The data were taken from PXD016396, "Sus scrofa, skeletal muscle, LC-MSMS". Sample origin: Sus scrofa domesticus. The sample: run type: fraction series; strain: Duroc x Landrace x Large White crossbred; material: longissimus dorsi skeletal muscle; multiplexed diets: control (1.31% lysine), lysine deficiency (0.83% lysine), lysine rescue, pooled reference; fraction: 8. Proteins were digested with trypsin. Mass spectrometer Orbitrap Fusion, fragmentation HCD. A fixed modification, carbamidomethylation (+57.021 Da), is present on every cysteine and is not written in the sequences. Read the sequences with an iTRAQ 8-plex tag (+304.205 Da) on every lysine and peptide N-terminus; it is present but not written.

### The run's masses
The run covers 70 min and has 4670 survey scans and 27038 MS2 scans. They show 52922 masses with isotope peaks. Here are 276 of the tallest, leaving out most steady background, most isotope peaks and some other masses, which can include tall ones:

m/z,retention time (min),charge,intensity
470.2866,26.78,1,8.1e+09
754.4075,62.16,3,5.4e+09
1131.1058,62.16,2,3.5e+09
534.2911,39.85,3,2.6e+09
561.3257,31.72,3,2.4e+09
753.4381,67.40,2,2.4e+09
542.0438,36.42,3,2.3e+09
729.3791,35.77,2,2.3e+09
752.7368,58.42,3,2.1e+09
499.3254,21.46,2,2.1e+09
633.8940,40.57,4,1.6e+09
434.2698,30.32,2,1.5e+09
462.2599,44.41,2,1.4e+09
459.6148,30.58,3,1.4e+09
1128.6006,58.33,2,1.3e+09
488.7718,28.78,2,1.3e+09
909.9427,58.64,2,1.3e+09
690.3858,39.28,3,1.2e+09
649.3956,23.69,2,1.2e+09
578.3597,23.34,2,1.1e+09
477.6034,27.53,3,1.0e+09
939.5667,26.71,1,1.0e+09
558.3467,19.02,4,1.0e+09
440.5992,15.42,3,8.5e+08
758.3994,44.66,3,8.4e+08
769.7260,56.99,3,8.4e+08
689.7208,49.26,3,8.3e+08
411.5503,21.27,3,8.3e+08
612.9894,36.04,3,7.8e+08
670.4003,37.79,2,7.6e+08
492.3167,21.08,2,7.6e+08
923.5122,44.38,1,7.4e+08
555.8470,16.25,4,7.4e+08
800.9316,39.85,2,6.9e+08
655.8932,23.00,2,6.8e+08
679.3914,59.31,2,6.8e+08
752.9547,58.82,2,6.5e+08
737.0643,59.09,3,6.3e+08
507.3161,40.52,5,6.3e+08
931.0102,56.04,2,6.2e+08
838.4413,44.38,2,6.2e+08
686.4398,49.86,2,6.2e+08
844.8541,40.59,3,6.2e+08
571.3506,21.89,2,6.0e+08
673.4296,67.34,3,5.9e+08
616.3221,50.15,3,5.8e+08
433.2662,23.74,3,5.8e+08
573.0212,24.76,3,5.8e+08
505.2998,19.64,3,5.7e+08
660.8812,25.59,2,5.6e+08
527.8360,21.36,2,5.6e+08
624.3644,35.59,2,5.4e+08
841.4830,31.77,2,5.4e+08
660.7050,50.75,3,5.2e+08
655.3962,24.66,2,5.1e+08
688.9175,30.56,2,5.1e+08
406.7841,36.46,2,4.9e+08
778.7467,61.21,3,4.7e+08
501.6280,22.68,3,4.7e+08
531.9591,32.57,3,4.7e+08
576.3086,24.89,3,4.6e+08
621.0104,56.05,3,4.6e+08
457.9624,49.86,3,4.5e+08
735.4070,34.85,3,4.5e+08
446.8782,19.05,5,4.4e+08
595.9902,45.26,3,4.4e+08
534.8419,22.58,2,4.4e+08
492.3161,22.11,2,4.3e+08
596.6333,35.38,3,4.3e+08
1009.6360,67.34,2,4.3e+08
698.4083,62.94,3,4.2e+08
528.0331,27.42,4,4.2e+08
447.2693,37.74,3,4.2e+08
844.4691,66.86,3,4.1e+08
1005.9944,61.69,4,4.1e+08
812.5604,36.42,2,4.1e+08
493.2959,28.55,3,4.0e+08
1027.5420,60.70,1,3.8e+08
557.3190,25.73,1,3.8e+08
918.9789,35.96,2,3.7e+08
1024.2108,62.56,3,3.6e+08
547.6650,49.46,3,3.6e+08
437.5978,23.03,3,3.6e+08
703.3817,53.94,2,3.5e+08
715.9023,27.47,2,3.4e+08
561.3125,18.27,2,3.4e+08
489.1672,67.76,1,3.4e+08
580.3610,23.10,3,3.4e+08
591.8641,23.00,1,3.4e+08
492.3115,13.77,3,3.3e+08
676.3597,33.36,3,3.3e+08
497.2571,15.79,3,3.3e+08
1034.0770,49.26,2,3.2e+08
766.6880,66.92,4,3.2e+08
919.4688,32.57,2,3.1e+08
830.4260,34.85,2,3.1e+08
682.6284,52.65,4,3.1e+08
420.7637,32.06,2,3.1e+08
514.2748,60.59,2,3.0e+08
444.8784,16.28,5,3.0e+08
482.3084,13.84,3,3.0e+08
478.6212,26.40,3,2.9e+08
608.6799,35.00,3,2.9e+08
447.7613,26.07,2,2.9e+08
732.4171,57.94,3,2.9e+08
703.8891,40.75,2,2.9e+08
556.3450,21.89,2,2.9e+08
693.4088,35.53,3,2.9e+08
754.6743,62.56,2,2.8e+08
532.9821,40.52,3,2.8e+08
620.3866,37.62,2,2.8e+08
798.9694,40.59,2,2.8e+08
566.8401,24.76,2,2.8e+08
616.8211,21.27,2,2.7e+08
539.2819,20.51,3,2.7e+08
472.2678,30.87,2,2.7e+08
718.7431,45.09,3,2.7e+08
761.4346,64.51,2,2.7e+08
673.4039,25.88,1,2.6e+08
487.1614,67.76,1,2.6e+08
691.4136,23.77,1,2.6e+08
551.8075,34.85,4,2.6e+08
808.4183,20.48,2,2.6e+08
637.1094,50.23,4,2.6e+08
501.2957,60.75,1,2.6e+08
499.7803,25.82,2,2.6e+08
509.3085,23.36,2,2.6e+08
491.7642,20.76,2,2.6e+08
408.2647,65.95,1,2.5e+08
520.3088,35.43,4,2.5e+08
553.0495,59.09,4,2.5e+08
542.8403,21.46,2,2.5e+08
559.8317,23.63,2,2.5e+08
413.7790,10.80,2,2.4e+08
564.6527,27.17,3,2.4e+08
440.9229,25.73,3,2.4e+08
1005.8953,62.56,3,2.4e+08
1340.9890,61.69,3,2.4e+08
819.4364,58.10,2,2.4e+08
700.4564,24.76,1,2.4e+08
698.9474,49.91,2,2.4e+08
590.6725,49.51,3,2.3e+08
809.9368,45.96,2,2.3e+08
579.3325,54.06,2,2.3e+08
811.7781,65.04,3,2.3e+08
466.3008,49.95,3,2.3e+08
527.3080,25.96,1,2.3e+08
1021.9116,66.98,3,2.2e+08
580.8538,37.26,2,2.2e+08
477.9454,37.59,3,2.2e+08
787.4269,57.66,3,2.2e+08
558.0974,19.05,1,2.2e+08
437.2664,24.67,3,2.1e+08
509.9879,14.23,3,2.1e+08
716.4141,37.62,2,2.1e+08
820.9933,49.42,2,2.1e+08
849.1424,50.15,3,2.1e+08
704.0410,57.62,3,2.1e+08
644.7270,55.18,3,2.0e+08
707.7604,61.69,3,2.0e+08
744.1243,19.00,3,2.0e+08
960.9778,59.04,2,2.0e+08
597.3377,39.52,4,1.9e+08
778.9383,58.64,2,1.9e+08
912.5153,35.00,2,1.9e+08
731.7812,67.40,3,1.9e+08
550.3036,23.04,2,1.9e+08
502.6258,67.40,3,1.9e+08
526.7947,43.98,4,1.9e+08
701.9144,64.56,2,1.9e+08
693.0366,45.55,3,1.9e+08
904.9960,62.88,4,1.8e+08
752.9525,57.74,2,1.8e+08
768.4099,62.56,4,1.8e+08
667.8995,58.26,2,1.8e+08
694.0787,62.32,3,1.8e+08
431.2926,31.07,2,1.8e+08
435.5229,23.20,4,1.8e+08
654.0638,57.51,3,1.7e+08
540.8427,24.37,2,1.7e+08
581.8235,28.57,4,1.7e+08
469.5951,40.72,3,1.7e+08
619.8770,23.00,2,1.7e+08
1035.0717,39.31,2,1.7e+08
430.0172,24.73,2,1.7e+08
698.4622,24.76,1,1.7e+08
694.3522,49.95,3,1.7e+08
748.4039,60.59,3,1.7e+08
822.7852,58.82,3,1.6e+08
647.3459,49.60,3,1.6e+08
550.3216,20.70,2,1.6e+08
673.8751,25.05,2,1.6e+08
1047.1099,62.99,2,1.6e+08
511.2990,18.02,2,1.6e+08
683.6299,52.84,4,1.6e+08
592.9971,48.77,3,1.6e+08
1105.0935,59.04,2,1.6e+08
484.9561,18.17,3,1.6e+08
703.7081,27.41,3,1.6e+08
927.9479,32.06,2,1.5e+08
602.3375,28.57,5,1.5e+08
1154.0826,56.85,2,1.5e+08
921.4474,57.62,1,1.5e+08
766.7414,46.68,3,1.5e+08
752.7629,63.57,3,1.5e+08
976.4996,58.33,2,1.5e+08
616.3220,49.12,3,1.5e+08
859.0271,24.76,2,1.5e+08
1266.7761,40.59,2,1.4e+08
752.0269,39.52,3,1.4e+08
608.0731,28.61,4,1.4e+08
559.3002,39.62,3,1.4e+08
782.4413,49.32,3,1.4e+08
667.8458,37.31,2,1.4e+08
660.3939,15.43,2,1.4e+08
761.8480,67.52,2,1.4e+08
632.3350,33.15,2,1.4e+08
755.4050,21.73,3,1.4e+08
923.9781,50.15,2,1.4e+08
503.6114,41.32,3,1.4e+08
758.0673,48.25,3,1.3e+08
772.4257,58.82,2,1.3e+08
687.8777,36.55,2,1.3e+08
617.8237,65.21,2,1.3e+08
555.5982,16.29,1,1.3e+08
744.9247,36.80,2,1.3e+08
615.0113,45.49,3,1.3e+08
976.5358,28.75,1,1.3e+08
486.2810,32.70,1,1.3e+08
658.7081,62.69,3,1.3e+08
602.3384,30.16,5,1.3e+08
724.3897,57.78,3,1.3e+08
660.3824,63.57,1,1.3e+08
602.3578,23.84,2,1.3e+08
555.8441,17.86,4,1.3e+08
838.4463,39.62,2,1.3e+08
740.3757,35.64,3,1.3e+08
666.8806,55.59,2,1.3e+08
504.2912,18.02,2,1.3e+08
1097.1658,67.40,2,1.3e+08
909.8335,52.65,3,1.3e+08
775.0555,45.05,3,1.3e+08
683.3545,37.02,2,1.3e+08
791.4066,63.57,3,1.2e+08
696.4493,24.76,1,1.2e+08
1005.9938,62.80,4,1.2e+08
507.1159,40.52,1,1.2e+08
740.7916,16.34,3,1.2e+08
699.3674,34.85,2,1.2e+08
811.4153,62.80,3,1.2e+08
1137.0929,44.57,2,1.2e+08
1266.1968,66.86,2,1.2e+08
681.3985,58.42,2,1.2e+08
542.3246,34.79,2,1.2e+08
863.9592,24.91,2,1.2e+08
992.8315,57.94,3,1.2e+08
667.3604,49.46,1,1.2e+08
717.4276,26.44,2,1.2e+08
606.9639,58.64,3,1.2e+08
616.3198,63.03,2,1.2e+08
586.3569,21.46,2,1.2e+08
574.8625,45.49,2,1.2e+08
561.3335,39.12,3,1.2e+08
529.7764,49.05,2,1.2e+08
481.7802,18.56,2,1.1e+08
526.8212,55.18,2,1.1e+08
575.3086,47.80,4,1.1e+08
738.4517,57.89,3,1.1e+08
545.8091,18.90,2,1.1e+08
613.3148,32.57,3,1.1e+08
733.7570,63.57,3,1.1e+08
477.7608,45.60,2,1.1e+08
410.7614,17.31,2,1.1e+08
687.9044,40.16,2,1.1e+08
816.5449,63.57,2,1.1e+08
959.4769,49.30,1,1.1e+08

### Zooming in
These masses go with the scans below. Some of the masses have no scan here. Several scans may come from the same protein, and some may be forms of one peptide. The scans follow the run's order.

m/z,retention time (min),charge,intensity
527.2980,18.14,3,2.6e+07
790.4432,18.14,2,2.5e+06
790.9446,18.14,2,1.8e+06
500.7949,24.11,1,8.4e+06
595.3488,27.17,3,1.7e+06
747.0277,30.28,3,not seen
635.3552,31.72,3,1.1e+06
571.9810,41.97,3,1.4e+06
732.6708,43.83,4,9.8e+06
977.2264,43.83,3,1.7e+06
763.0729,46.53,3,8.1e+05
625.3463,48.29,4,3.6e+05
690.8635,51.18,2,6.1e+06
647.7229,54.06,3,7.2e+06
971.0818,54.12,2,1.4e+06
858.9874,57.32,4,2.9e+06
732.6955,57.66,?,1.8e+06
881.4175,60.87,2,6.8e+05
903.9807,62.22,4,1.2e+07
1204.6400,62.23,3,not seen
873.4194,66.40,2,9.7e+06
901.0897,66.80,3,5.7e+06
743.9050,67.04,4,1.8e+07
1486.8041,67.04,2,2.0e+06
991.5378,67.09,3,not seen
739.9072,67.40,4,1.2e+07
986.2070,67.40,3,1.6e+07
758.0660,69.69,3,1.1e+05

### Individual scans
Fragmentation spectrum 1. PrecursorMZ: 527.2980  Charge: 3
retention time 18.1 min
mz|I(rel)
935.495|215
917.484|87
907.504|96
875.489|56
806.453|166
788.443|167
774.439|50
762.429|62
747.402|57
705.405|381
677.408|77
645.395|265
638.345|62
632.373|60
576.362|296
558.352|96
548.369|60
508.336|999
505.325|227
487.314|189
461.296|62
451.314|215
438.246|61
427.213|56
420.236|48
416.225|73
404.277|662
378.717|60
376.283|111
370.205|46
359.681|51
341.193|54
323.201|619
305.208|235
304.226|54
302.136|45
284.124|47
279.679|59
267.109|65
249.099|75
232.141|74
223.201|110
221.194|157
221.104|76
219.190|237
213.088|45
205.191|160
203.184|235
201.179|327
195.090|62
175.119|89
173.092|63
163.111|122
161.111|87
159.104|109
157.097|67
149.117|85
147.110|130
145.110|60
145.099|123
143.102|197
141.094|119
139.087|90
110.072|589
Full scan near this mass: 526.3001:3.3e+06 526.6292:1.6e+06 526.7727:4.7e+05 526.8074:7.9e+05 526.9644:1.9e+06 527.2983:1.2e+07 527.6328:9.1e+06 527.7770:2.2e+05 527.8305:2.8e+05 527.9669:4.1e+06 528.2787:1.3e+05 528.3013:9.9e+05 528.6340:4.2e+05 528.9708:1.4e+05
Fragment annotation: y1 451.314; y2 508.336; y3 645.395; y3^2+ 323.201; y4 774.439; y5 875.489; y5^2+ 438.246; b1 404.277; b2 505.325; b3 576.362; b4 705.405; b5 806.453; b6 935.495; y4-H2O^2+ 378.717; b2-H2O 487.314; b3-H2O 558.352; b5-H2O 788.443; b6-H2O 917.484; a1 376.283; a3 548.369; a4 677.408; a6 907.504; internal-TA 173.092; internal-EH-H2O 249.099; internal-EH 267.109; internal-TAE-H2O 284.124; internal-TAE 302.136; imm. H 110.072
First choice: VTAETEHGK
Estimated probability: 99%
Protein: Myosin-7 (MYH7, P79293)

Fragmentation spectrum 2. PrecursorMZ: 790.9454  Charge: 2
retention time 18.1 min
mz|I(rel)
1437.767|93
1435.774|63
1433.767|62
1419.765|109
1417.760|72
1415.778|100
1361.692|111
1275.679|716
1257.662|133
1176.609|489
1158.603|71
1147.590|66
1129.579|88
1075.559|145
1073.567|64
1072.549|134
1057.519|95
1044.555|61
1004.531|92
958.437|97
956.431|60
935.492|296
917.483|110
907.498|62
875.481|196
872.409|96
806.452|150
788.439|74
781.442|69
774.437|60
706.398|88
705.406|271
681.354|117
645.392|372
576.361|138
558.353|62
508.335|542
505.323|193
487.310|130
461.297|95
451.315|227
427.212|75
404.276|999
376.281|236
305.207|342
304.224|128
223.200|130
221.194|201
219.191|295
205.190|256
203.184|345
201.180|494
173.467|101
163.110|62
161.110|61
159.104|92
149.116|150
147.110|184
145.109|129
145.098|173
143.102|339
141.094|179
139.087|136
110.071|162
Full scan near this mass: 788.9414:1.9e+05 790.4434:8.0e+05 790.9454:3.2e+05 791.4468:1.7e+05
Fragment annotation: y1 451.315; y2 508.335; y3 645.392; y4 774.437; y5 875.481; y6 1004.531; y7 1075.559; y8 1176.609; b1 404.276; b2 505.323; b3 576.361; b4 705.406; b5 806.452; b6 935.492; b7 1072.549; b8 1129.579; y8-H2O 1158.603; b2-H2O 487.310; b3-H2O 558.353; b5-H2O 788.439; b6-H2O 917.483; a1 376.281; a6 907.498; a7 1044.555; precursor-H2O^2+ 781.442; imm. H 110.071
First choice: VTAETEHGK with an M+1 precursor
Estimated probability: 99%
Protein: Myosin-7 (MYH7, P79293)

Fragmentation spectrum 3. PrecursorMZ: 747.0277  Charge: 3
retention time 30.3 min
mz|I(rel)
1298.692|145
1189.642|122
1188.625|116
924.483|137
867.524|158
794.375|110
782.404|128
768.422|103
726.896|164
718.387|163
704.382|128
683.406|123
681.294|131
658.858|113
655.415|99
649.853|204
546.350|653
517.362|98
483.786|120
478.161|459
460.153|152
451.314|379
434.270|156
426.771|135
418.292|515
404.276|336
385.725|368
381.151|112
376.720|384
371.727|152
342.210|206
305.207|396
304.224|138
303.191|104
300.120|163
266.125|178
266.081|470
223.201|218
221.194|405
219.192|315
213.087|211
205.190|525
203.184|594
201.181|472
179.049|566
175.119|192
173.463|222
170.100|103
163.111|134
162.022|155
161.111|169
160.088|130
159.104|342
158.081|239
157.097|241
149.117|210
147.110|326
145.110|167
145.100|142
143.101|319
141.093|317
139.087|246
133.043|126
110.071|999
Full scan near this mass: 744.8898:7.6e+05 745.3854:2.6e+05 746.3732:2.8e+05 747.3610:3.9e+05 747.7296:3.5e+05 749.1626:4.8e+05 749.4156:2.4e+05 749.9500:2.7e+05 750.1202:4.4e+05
Fragment annotation: y1 179.049; y2 266.081; y4 478.161; b1 418.292; b2 546.350; b3 683.406; b3^2+ 342.210; b4^2+ 385.725; b9 1298.692; b9^2+ 649.853; b10^2+ 718.387; b11^2+ 782.404; y4-H2O 460.153; b4-H2O^2+ 376.720; b6-H2O^2+ 483.786; a3 655.415; internal-PDS 300.120; internal-QDH 381.151; imm. H 110.071; imm. C(cam) 133.043
First choice: IQHSITAQDHQPTPDSC
Estimated probability: 99%
Protein: Nuclear transport factor 2 (NUTF2, A0A8D0IEK3)

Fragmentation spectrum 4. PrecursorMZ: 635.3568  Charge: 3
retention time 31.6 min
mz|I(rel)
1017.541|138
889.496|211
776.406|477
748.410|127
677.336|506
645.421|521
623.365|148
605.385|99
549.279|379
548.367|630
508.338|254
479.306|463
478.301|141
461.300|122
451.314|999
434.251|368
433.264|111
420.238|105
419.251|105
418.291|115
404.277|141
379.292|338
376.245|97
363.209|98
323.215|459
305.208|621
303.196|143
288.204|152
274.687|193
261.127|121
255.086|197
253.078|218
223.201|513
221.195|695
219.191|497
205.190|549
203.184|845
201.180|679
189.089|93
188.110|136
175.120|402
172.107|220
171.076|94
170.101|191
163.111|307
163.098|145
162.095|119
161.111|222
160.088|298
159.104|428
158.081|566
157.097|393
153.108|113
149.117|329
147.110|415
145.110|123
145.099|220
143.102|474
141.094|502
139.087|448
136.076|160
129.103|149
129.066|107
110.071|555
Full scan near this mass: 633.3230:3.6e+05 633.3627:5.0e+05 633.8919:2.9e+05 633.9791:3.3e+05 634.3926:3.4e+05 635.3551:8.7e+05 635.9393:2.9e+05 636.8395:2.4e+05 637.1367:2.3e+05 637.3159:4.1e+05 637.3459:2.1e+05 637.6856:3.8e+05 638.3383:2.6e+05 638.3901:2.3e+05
Fragment annotation: y1 451.314; y2 548.367; y2^2+ 274.687; y3 645.421; y3^2+ 323.215; b1 434.251; b2 549.279; b3 677.336; b4 776.406; b5 889.496; b6 1017.541; a4 748.410
First choice: EDQVLQQNPPK
Estimated probability: 99%
Protein: Myosin-7 (MYH7, P79293)

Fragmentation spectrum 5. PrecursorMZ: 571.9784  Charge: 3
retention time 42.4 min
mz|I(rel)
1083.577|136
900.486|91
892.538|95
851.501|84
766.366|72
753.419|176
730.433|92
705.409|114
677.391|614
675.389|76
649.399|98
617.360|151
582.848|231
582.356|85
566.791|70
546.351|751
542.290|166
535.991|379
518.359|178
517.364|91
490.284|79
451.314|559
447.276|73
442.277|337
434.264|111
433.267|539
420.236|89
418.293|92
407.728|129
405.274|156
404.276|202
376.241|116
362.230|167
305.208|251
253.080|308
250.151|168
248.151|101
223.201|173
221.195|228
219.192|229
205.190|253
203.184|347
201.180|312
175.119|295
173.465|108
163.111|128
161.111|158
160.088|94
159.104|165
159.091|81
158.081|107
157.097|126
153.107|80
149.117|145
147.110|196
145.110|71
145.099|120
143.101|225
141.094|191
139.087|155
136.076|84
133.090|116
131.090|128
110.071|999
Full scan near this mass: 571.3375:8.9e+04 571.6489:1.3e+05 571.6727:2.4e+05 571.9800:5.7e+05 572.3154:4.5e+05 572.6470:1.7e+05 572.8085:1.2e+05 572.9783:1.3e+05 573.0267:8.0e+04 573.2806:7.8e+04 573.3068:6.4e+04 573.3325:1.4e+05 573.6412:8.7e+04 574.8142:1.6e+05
Fragment annotation: y1 451.314; y2 582.356; y4 753.419; y5 900.486; b1 362.230; b2 433.267; b3 546.351; b4 677.391; b5^2+ 407.728; b8^2+ 566.791; a2 405.274; a3 518.359; a4 649.399; imm. H 110.071; intact tag 305.208
First choice: GAIMHFGNMK
Estimated probability: 99%
Protein: Myosin-7 (MYH7, P79293)

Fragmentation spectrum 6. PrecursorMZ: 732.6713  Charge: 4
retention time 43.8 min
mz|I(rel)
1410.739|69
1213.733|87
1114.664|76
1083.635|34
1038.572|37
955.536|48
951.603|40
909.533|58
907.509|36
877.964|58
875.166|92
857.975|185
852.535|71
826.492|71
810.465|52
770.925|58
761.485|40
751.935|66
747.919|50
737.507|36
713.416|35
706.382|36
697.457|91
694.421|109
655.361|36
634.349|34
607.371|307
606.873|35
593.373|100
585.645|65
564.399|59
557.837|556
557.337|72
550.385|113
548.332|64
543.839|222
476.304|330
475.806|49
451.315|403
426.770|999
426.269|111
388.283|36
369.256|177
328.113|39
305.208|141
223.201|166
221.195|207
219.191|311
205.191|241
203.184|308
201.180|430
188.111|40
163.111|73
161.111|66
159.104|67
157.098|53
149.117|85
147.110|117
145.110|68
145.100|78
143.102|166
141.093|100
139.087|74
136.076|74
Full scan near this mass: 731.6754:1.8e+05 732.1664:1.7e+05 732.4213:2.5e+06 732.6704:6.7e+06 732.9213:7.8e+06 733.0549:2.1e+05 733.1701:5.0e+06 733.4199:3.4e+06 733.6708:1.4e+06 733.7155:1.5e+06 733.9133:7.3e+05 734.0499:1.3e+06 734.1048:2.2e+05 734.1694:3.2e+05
Fragment annotation: y1 451.315; y2 550.385; y3 697.457; y4 826.492; y5 955.536; y6^2+ 694.421; y7^2+ 751.935; y9^2+ 857.975; y10^2+ 907.509; y12^2+ 1038.572; b1 737.507; b1^2+ 369.256; b2 852.535; b2^2+ 426.770; b3 951.603; b3^2+ 476.304; b4 1114.664; b4^2+ 557.837; b5 1213.733; b5^2+ 607.371; b7^2+ 713.416; b8^2+ 770.925; internal-PDD 328.113; internal-DK 548.332; imm. Y 136.076
First choice: KDVYVPDDKEEFVK
Estimated probability: 99%
Protein: Myosin-7 (MYH7, P79293)

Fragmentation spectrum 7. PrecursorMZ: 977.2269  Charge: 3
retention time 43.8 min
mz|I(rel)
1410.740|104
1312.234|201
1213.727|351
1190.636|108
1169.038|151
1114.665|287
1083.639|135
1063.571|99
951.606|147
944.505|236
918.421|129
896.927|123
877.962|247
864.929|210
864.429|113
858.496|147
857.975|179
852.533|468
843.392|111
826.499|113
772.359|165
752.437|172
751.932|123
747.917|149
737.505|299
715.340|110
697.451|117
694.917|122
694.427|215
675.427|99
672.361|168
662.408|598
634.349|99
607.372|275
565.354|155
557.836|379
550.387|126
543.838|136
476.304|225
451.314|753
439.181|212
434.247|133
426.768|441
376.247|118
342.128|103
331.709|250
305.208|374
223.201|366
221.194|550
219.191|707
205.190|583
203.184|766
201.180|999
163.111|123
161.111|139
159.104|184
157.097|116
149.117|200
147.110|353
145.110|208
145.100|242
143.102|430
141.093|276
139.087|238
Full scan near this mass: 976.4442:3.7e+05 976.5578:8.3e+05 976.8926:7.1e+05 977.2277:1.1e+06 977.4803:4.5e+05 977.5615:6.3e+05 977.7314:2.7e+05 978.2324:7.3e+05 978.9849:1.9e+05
Fragment annotation: y1 451.314; y2 550.387; y3 697.451; y4 826.499; y6^2+ 694.427; y7^2+ 751.932; y9^2+ 857.975; b1 737.505; b2 852.533; b2^2+ 426.768; b3 951.606; b3^2+ 476.304; b4 1114.665; b4^2+ 557.836; b5 1213.727; b5^2+ 607.372; y7^2+ 13C 752.437
First choice: KDVYVPDDKEEFVK with an M+2 precursor
Estimated probability: 99%
Protein: Myosin-7 (MYH7, P79293)

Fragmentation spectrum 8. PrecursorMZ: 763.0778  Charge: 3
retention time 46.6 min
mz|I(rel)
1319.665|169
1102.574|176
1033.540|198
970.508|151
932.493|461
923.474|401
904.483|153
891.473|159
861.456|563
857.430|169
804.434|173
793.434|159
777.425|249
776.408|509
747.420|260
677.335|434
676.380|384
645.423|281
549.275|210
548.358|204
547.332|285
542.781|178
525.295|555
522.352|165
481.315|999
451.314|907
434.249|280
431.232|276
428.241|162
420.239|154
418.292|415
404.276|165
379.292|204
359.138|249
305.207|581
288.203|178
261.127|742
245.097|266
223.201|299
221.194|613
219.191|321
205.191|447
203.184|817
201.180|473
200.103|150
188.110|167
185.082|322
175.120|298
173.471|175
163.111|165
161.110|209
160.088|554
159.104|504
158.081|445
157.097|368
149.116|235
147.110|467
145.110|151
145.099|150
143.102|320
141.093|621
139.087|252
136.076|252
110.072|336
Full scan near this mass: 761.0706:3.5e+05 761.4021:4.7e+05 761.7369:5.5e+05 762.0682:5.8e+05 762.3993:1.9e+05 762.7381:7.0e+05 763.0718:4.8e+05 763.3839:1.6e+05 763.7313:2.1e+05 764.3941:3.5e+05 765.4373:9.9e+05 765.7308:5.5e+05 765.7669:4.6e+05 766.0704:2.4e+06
Fragment annotation: y1 451.314; b1 418.292; b2 547.332; b3 676.380; b4 747.420; b5 804.434; b6 861.456; b7 932.493
First choice: LEEAGGASSVQIEM[+15.9949]NK
Estimated probability: 90%
Protein: a variant or close relative of Myosin-7 (MYH7, P79293)

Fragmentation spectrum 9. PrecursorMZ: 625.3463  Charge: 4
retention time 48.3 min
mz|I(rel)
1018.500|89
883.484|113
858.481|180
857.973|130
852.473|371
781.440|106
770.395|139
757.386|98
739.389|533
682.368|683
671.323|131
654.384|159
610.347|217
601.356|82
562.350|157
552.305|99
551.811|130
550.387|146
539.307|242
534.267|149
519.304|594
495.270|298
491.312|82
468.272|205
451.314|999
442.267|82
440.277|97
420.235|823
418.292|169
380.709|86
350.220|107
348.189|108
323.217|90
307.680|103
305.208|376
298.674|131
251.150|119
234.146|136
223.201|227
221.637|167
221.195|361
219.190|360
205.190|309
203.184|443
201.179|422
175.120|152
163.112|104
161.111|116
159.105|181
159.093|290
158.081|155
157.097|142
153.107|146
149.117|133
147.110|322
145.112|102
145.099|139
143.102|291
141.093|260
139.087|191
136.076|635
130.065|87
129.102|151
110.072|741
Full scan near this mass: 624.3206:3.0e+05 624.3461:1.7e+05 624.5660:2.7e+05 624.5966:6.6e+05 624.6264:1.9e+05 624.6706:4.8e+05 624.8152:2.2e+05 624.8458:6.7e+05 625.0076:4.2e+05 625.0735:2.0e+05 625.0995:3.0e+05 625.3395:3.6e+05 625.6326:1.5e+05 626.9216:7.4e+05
Fragment annotation: y1 451.314; y2 550.387; y9^2+ 857.973; b1 420.235; b2 519.304; b3 682.368; b4 781.440; a2 491.312; a3 654.384; internal-PDDKEE 1018.500; imm. Y 136.076; y9^2+ 13C 858.481
First choice: DVYVPDDKEEFVK with an M+3 precursor
Estimated probability: 99%
Protein: Myosin-7 (MYH7, P79293)

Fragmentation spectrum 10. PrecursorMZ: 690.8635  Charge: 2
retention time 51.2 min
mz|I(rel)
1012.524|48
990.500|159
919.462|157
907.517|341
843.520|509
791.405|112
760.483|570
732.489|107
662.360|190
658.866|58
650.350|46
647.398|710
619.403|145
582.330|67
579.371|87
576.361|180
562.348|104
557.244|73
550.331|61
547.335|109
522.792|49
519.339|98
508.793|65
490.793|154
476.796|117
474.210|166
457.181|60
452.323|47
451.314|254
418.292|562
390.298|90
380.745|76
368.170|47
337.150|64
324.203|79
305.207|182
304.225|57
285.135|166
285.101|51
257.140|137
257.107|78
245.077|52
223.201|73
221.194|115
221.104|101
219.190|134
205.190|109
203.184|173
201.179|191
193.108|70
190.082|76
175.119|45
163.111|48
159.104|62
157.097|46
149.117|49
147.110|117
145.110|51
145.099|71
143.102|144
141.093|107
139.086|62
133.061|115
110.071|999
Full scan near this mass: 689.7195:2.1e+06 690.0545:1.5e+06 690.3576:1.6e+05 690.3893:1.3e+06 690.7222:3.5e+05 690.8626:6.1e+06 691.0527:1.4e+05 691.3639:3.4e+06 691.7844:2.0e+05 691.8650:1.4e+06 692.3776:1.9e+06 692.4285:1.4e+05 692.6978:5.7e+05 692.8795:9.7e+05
Fragment annotation: y1 133.061; y2 190.082; y3 337.150; y4 474.210; b1 418.292; b2 519.339; b3 576.361; b4 647.398; b5 760.483; b6 907.517; b7^2+ 522.792; y4-NH3 457.181; y5-CH4SO 557.244; b6-CH4SO 843.520; a1 390.298; a4 619.403; a5 732.489; precursor-CH4SO^2+ 658.866; internal-M[+15.9949]H-CO 257.107; internal-HF-CO 257.140; internal-M[+15.9949]H 285.101; internal-HF 285.135; imm. H 110.071
First choice: LTGAIM[+15.9949]HFGN
Estimated probability: 99%
Protein: Myosin-7 (MYH7, P79293)

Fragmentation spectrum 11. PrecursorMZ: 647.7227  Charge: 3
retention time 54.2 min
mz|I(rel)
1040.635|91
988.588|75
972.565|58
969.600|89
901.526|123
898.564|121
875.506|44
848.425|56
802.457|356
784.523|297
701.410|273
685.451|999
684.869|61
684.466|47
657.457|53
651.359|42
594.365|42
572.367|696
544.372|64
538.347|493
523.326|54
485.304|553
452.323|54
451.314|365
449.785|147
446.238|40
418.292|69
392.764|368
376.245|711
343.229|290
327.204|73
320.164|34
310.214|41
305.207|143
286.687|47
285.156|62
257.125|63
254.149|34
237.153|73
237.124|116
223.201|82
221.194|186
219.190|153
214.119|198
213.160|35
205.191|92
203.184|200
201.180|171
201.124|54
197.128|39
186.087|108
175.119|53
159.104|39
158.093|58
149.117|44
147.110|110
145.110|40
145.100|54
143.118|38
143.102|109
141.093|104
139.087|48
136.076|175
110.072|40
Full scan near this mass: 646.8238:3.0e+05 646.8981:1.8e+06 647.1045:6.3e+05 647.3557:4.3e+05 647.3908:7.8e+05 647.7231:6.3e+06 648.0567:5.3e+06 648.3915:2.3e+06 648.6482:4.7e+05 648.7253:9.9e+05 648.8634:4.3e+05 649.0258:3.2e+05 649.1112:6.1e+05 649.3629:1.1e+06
Fragment annotation: y1 451.314; y2 538.347; y3 701.410; y4 802.457; y5 901.526; y6 972.565; b1 376.245; b3 572.367; b4 685.451; b5 784.523; b6 898.564; b7 969.600; b8 1040.635; a3 544.372; a4 657.457; internal-NA-CO 158.093; internal-NA 186.087; internal-PV 197.128; internal-VT 201.124; internal-VL 213.160; internal-VN 214.119; internal-NAA 257.125; internal-VNA 285.156; imm. Y 136.076
First choice: APVLVNAAVTYSK
Estimated probability: 99%
Protein: ATP synthase F(0) complex subunit g, mitochondrial (ATP5MG, A0A287A725)

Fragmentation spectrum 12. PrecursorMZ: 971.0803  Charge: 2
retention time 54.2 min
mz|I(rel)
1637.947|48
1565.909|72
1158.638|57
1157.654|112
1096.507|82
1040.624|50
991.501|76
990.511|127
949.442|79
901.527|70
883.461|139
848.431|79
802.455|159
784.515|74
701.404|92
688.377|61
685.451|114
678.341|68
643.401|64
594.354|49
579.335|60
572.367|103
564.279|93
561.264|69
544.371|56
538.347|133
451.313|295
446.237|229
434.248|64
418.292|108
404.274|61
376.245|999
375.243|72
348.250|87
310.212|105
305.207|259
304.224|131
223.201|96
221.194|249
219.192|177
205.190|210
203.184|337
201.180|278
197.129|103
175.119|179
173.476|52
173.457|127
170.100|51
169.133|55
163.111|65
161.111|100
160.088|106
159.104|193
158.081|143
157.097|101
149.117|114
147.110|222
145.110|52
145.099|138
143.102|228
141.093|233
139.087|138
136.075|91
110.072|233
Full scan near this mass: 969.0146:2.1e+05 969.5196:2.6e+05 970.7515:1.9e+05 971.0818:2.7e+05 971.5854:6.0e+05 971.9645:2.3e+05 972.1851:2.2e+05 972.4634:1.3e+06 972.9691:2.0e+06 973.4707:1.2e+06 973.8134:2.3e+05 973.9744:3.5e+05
Same neutral mass as scan 11, at another charge and at about the same time. The peaks in common include that scan's b4, b5, b8, y1, y2, y3, y4 and y5.
Fragment annotation: y1 451.313; y2 538.347; y3 701.404; y4 802.455; y5 901.527; y8 1157.654; y8^2+ 579.335; y12 1565.909; b1 376.245; b3 572.367; b4 685.451; b5 784.515; b8 1040.624; a1 348.250; a3 544.371; internal-PVL 310.212; internal-PVLVNA 594.354; imm. Y 136.075
First choice: APVLVNAAVTYSK
Estimated probability: 99%
Protein: ATP synthase F(0) complex subunit g, mitochondrial (ATP5MG, A0A287A725)

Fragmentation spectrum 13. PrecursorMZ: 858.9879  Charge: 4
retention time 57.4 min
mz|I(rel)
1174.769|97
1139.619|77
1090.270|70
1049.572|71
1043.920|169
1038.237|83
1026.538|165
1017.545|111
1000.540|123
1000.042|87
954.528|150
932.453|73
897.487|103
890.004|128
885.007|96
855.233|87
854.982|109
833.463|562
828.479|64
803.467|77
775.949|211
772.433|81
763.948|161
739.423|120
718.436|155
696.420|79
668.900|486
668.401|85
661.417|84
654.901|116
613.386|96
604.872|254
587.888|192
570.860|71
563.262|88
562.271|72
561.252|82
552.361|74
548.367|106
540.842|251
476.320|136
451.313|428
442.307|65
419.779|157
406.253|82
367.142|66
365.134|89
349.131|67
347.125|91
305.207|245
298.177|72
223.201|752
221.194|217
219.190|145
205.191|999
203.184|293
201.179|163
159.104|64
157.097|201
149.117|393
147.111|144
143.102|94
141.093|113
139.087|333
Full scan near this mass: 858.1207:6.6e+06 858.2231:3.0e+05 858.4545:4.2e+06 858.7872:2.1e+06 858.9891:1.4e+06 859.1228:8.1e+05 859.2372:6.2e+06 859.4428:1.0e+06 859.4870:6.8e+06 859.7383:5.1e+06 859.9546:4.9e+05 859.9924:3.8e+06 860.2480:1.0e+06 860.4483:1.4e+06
Fragment annotation: y1 451.313; y2^2+ 442.307; y4^2+ 570.860; y8^2+ 763.948; y9^2+ 828.479; y10^2+ 885.007; y12^2+ 1000.042; y13^2+ 1049.572; b6^2+ 668.401; b13-NH3^2+ 1017.545; y12^2+ 13C 1000.540
First choice: VKLEQQ[+0.9840]VDDLEGSLEQEKK
Estimated probability: 40%
Also possible: VKLEQ[+0.9840]QVDDLEGSLEQEKK (35%); VKLEQQVDDLEGSLEQEKK with an M+1 precursor (5%)
Protein: a variant or close relative of Myosin-7 (MYH7, P79293)

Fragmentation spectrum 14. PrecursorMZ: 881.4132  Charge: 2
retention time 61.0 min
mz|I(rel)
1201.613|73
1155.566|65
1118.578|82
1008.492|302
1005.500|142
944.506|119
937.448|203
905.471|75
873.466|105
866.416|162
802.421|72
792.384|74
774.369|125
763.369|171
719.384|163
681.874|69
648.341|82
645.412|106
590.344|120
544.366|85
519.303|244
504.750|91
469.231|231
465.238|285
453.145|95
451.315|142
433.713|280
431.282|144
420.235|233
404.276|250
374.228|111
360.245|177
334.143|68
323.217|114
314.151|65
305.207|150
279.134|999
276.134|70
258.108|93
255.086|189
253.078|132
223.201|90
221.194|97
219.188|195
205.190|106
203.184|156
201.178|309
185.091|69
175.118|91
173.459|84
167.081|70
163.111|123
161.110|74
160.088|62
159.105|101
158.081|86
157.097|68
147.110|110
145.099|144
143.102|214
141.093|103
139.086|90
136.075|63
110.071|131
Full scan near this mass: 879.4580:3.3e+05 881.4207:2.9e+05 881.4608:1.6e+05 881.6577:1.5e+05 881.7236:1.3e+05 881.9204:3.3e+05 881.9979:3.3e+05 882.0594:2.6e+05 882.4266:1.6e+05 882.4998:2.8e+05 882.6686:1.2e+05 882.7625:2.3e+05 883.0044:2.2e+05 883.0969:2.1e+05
Fragment annotation: y2 279.134; b1 404.276; b2 519.303; b3 590.344; b4 719.384; b5 866.416; b6 937.448; b7 1008.492; b8 1155.566; b5-CH4SO 802.421; internal-GEA 258.108; internal-AFG 276.134; imm. Y 136.075
First choice: VDAEM[+15.9949]AAFGEAAPY
Estimated probability: 99%
Protein: Myosin-7 (MYH7, P79293)

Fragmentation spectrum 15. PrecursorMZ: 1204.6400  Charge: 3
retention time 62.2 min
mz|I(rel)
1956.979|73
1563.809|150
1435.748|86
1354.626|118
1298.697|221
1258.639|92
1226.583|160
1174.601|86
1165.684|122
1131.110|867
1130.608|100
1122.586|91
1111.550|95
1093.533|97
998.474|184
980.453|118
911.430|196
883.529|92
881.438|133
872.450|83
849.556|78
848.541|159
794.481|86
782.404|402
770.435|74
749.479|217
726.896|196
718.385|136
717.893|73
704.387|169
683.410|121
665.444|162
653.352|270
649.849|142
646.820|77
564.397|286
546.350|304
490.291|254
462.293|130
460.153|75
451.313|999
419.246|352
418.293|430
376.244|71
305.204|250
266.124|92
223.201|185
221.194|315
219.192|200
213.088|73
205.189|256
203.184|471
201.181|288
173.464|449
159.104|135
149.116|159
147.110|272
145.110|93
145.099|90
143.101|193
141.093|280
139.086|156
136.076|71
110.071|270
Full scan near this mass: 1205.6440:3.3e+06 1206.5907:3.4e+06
Against scan 3, the neutral mass is about 1372.84 Da heavier. Shared peaks include scan 3's b1, b2, b3, b9, b9^2+, b10^2+ and b11^2+.
Fragment annotation: y1 451.313; y2 564.397; y4 749.479; y5 848.541; y8 1165.684; b1 418.293; b2 546.350; b3 683.410; b4 770.435; b5 883.529; b9 1298.697; b9^2+ 649.849; b10 1435.748; b10^2+ 718.385; b11 1563.809; b11^2+ 782.404; b13-H2O^2+ 872.450; b15-NH3 1956.979; b20-H2O^2+ 1258.639; imm. H 110.071
First choice: IQHSITAQDHQPTPDSCIISMVVGQLK
Estimated probability: 99%
Protein: Nuclear transport factor 2 (NUTF2, A0A8D0IEK3)

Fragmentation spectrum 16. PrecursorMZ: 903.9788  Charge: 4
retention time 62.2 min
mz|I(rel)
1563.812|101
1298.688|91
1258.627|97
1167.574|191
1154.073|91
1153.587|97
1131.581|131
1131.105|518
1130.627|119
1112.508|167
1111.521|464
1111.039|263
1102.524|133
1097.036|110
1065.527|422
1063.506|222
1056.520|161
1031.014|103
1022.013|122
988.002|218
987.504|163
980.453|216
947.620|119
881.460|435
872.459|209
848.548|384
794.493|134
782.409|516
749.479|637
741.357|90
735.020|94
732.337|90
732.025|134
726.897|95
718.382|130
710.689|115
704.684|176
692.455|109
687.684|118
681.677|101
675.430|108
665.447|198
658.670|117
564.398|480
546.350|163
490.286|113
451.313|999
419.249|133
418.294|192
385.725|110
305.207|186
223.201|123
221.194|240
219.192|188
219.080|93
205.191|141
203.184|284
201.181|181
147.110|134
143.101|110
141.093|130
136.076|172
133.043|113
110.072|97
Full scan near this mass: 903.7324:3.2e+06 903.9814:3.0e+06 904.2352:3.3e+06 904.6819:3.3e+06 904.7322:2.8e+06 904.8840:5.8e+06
Fragment annotation: y1 451.313; y2 564.398; y3 692.455; y4 749.479; y5 848.548; y6 947.620; y26^3+ 1065.527; b1 418.294; b2 546.350; b4^2+ 385.725; b9 1298.688; b10^2+ 718.382; b11 1563.812; b11^2+ 782.409; b13^2+ 881.460; b15^2+ 987.504; b15^3+ 658.670; b16^2+ 1031.014; b16^3+ 687.684; b17^2+ 1111.039; b18^2+ 1167.574; y3-NH3 675.430; b13-H2O^2+ 872.459; b16-H2O^2+ 1022.013; b17-NH3^2+ 1102.524; b20-H2O^2+ 1258.627; internal-SM 219.080; imm. H 110.072; imm. C(cam) 133.043; b15^2+ 13C 988.002
First choice: IQHSITAQDHQPTPDSCIISMVVGQLK with an M+1 precursor
Estimated probability: 99%
Protein: Nuclear transport factor 2 (NUTF2, A0A8D0IEK3)

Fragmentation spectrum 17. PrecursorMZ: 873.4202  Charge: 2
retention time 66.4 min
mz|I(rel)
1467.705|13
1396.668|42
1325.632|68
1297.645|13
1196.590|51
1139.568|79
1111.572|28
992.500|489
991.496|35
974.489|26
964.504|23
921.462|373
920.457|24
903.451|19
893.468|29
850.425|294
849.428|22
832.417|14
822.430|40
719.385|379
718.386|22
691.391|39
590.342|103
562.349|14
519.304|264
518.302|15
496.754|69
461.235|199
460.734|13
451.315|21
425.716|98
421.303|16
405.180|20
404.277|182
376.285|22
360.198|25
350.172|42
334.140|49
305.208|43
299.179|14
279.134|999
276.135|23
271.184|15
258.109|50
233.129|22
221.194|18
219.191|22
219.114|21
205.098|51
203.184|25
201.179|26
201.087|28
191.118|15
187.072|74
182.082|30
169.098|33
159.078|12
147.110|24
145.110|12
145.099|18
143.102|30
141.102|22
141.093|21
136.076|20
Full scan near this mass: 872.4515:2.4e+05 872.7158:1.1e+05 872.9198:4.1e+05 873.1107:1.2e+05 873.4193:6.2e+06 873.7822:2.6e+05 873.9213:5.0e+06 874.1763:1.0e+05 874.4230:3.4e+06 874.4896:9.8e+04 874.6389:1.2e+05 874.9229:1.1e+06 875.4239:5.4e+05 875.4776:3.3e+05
Relative to scan 14, the neutral mass is about 15.99 Da lighter. Recurring here: that scan's b1, b2, b3, b4 and y2. Shifted by that mass: that scan's b5 to 850.425, b6 to 921.462, b7 to 992.500, b8 to 1139.568.
Fragment annotation: y1 182.082; y2 279.134; y3 350.172; b1 404.277; b2 519.304; b3 590.342; b4 719.385; b5 850.425; b6 921.462; b7 992.500; b8 1139.568; b9 1196.590; b10 1325.632; b11 1396.668; b12 1467.705; b5-H2O 832.417; b6-H2O 903.451; b7-H2O 974.489; a1 376.285; a3 562.349; a4 691.391; a5 822.430; a6 893.468; a7 964.504; a8 1111.572; internal-AP-CO 141.102; internal-AP 169.098; internal-DA 187.072; internal-AF-CO 191.118; internal-AE 201.087; internal-FG 205.098; internal-AF 219.114; internal-GEA 258.109; internal-AFG 276.135; internal-FGE 334.140; imm. Y 136.076
First choice: VDAEMAAFGEAAPY
Estimated probability: 99%
Protein: Myosin-7 (MYH7, P79293)

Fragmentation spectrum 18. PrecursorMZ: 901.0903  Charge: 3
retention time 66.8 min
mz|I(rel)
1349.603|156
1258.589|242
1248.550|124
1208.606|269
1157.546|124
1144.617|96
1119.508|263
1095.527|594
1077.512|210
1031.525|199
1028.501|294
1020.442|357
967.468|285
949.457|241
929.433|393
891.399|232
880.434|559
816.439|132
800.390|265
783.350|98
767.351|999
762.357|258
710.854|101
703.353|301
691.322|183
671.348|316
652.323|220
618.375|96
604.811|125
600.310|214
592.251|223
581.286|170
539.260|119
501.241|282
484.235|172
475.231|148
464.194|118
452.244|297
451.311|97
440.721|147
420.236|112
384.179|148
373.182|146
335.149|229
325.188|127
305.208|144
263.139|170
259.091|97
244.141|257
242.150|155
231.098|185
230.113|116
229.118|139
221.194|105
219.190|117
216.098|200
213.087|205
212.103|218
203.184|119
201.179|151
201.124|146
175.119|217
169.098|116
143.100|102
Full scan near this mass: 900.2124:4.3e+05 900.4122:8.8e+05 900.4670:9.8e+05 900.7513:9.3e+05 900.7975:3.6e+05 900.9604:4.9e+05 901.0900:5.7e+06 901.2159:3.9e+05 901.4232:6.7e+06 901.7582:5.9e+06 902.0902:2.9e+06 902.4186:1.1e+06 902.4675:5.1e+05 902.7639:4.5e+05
Fragment annotation: y1 175.119; y2 335.149; y3 464.194; y4 592.251; y5 691.322; y6 762.357; y7 891.399; y8 1020.442; y9 1119.508; y10 1248.550; b1 452.244; b2 581.286; b4 783.350
First choice: M[+15.9949]ESDLTQLQSEVEEAVQECR
Estimated probability: 99%
Protein: a variant or close relative of Myosin-7 (MYH7, P79293)

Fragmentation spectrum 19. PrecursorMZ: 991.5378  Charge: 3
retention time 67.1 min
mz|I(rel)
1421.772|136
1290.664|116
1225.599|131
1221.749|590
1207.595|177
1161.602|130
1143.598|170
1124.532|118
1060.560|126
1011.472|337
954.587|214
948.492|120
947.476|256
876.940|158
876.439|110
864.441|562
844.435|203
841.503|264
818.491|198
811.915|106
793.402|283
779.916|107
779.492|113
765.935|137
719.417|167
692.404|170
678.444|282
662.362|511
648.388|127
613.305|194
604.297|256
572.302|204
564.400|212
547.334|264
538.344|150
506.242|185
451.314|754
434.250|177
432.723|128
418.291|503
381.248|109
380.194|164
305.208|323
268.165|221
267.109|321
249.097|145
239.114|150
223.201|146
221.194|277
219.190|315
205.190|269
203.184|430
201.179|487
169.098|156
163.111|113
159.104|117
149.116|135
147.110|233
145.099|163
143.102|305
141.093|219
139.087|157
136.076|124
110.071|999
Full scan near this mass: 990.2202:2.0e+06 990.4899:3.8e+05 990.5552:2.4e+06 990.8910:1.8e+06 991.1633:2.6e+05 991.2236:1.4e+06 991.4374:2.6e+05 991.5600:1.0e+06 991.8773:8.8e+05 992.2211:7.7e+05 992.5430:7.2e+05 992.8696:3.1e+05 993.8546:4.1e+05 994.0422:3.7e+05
Fragment annotation: y1 451.314; y2 564.400; y3 678.444; y4 841.503; y5 954.587; y8 1221.749; b1 418.291; b2 547.334; b3 662.362; b4 793.402; b5 864.441; b6 1011.472; b8 1225.599; b11^2+ 811.915; b12^2+ 876.439; b6-CH4SO 947.476; b7-CH4SO 1060.560; b8-CH4SO 1161.602; b8-H2O 1207.595; internal-PA 169.098; internal-HE-CO 239.114; internal-HE-H2O 249.097; internal-HE 267.109; internal-PAV 268.165; internal-PAVL 381.248; imm. H 110.071; imm. Y 136.076; b12^2+ 13C 876.940
First choice: IEDMAM[+15.9949]LTFLHEPAVLYNLK
Estimated probability: 99%
Protein: Myosin-7 (MYH7, P79293)

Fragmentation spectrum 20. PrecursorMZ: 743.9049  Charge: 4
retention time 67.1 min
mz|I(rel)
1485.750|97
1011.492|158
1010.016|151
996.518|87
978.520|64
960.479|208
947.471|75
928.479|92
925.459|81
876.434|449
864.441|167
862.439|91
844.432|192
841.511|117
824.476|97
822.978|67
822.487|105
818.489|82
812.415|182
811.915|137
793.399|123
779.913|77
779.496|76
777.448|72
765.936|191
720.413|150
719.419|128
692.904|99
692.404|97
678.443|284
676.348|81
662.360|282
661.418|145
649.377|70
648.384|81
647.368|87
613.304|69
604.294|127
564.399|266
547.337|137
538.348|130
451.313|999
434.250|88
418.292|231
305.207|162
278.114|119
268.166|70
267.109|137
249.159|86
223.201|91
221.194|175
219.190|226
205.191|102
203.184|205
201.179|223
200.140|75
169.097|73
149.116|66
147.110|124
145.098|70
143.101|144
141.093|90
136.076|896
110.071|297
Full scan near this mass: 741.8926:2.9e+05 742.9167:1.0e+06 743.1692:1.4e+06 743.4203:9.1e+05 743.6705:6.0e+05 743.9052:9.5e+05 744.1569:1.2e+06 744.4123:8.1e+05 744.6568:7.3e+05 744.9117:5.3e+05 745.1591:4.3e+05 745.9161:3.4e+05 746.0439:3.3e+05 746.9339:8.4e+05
Same neutral mass as scan 19, at another charge and at about the same time. Shared peaks include scan 19's b5, b6, b11^2+, b12^2+, y1, y2, y3 and y4.
Fragment annotation: y1 451.313; y2 564.399; y3 678.443; y4 841.511; b1 418.292; b2 547.337; b3 662.360; b4 793.399; b5 864.441; b6 1011.492; b10 1485.750; b11^2+ 811.915; b12^2+ 876.434; b14^2+ 960.479; b15^2+ 1010.016; y3-NH3 661.418; y4-NH3 824.476; b6-CH4SO 947.471; internal-PA 169.097; internal-HE 267.109; internal-PAV 268.166; internal-YN 278.114; imm. H 110.071; imm. Y 136.076; b11^2+ 13C 812.415
First choice: IEDMAM[+15.9949]LTFLHEPAVLYNLK
Estimated probability: 99%
Protein: Myosin-7 (MYH7, P79293)

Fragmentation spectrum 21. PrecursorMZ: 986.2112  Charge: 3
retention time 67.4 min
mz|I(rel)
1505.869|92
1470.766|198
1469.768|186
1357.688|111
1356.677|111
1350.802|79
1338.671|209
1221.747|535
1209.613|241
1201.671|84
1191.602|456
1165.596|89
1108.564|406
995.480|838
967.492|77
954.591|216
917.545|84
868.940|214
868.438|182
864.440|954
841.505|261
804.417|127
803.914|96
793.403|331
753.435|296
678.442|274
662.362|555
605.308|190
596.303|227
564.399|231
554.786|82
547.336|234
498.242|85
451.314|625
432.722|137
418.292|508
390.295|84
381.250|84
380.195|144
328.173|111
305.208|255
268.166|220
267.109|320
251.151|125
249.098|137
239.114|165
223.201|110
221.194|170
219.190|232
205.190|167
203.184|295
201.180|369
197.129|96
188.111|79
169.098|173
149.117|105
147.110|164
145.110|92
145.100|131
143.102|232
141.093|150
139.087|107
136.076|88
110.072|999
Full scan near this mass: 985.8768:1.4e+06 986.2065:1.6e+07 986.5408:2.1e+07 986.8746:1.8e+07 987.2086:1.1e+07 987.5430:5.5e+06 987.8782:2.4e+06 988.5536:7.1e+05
Relative to scan 20, this peptide measures about 15.98 Da lighter. Recurring here: scan 20's b2, b3, b4, b5, y1, y2, y3 and y4. Moved by the same mass, divided by the ion's charge: that scan's b10 to 1469.768, b11^2+ to 803.914, b12^2+ to 868.438.
Fragment annotation: y1 451.314; y2 564.399; y3 678.442; y4 841.505; y5 954.591; y8 1221.747; b1 418.292; b2 547.336; b3 662.362; b4 793.403; b5 864.440; b6 995.480; b7 1108.564; b8 1209.613; b9 1356.677; b10 1469.768; b11^2+ 803.914; b12^2+ 868.438; b8-H2O 1191.602; b9-H2O 1338.671; internal-PA 169.098; internal-HE-CO 239.114; internal-HE-H2O 249.098; internal-LH 251.151; internal-HE 267.109; internal-PAV 268.166; internal-PAVL 381.250; imm. H 110.072; imm. Y 136.076; b11^2+ 13C 804.417; b12^2+ 13C 868.940; b9 13C 1357.688; b10 13C 1470.766
First choice: IEDMAMLTFLHEPAVLYNLK
Estimated probability: 99%
Protein: Myosin-7 (MYH7, P79293)

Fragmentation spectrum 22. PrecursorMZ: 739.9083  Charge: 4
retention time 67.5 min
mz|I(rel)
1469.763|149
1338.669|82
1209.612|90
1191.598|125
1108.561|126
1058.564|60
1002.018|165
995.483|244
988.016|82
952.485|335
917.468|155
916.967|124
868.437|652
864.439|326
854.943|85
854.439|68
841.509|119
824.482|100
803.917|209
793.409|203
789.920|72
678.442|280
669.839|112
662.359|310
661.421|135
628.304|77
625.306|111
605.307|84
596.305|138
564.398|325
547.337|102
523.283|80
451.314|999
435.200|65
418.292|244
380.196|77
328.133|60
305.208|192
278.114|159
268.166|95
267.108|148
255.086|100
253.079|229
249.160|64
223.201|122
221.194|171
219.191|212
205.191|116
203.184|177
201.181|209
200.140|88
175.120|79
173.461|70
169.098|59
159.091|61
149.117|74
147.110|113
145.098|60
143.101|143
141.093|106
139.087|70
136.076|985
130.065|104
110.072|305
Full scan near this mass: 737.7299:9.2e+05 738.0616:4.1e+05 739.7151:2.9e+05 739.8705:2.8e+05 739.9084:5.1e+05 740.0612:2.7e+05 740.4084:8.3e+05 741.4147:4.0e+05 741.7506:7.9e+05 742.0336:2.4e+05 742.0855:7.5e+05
The same neutral mass as scan 21, in a different charge state and at about the same time. Recurring here: that scan's b8, b10, b11^2+, b12^2+, y1, y2, y3 and y4.
Fragment annotation: y1 451.314; y2 564.398; y3 678.442; y4 841.509; b1 418.292; b2 547.337; b3 662.359; b4 793.409; b5 864.439; b6 995.483; b7 1108.561; b8 1209.612; b10 1469.763; b11^2+ 803.917; b12^2+ 868.437; b13^2+ 916.967; b14^2+ 952.485; b15^2+ 1002.018; b16^2+ 1058.564; y3-NH3 661.421; y4-NH3 824.482; b8-H2O 1191.598; b9-H2O 1338.669; internal-PA 169.098; internal-HE 267.108; internal-PAV 268.166; internal-YN 278.114; internal-HEPA 435.200; imm. H 110.072; imm. Y 136.076; b13^2+ 13C 917.468
First choice: IEDMAMLTFLHEPAVLYNLK
Estimated probability: 99%
Protein: Myosin-7 (MYH7, P79293)

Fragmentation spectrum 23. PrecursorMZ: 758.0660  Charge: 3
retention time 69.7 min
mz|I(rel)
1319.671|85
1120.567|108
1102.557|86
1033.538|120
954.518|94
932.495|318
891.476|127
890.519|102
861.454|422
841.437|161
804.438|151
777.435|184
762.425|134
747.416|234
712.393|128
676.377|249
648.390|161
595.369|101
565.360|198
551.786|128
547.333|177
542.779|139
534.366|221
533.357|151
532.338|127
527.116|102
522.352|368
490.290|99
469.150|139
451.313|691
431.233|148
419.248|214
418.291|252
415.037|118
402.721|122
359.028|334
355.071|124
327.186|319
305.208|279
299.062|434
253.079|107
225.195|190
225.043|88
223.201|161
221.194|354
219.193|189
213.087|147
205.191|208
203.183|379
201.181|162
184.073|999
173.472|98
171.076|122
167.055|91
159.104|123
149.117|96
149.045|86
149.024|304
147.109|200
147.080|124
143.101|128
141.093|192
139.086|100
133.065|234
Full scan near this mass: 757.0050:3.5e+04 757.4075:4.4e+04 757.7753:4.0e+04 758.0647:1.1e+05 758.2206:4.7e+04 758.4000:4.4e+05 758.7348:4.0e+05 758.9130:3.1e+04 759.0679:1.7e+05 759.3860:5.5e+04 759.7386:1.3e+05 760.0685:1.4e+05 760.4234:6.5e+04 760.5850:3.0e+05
Against scan 8, this peptide measures about 15.04 Da lighter. Shared peaks include scan 8's b1, b2, b3, b4, b5, b6, b7 and y1.
Fragment annotation: y1 451.313; y2 565.360; b1 418.291; b2 547.333; b3 676.377; b4 747.416; b5 804.438; b6 861.454; b7 932.495; a3 648.390; intact tag 305.208
First choice: LEEAGGASSVQ[+0.9840]IEMNK
Estimated probability: 50%
Also possible: LEEAGGASSVQIEMNK with an M+1 precursor (25%); LEEAGGASSVQIEMN[+0.9840]K (10%)
Protein: a variant or close relative of Myosin-7 (MYH7, P79293)

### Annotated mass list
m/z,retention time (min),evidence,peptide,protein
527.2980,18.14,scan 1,VTAETEHGK,MYH7
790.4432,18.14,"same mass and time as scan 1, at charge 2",VTAETEHGK,MYH7
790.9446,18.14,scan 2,VTAETEHGK with an M+1 precursor,MYH7
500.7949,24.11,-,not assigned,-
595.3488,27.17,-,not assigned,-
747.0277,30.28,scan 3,IQHSITAQDHQPTPDSC,NUTF2
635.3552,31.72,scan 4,EDQVLQQNPPK,MYH7
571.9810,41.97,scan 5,GAIMHFGNMK,MYH7
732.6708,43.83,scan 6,KDVYVPDDKEEFVK,MYH7
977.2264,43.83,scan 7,KDVYVPDDKEEFVK with an M+2 precursor,MYH7
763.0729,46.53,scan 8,LEEAGGASSVQIEM[+15.9949]NK,a variant or close relative of MYH7
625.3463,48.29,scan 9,DVYVPDDKEEFVK with an M+3 precursor,MYH7
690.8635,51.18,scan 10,LTGAIM[+15.9949]HFGN,MYH7
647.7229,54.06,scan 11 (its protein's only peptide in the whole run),APVLVNAAVTYSK,ATP5MG (rests on one peptide)
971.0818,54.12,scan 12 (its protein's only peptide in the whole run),APVLVNAAVTYSK,ATP5MG (rests on one peptide)
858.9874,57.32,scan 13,VKLEQQ[+0.9840]VDDLEGSLEQEKK (modification uncertain),a variant or close relative of MYH7
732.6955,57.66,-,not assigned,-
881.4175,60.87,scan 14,VDAEM[+15.9949]AAFGEAAPY,MYH7
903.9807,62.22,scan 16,IQHSITAQDHQPTPDSCIISMVVGQLK with an M+1 precursor,NUTF2
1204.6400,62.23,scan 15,IQHSITAQDHQPTPDSCIISMVVGQLK,NUTF2
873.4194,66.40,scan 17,VDAEMAAFGEAAPY,MYH7
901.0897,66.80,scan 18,M[+15.9949]ESDLTQLQSEVEEAVQECR,a variant or close relative of MYH7
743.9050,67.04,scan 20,IEDMAM[+15.9949]LTFLHEPAVLYNLK,MYH7
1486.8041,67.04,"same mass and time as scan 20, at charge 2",IEDMAM[+15.9949]LTFLHEPAVLYNLK,MYH7
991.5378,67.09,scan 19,IEDMAM[+15.9949]LTFLHEPAVLYNLK,MYH7
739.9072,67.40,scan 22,IEDMAMLTFLHEPAVLYNLK,MYH7
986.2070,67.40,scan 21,IEDMAMLTFLHEPAVLYNLK,MYH7
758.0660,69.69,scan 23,LEEAGGASSVQ[+0.9840]IEMNK (uncertain),a variant or close relative of MYH7

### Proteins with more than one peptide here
- Scans 1, 2, 4, 5, 6, 7, 8, 9, 10, 13, 14, 17, 18, 19, 20, 21, 22 and 23: 11 peptides of Myosin-7 (MYH7, P79293) or of its close relatives.
- Scans 3, 15 and 16: 2 peptides of Nuclear transport factor 2 (NUTF2, A0A8D0IEK3). These scans cover residues 64-90 of its 127 residues.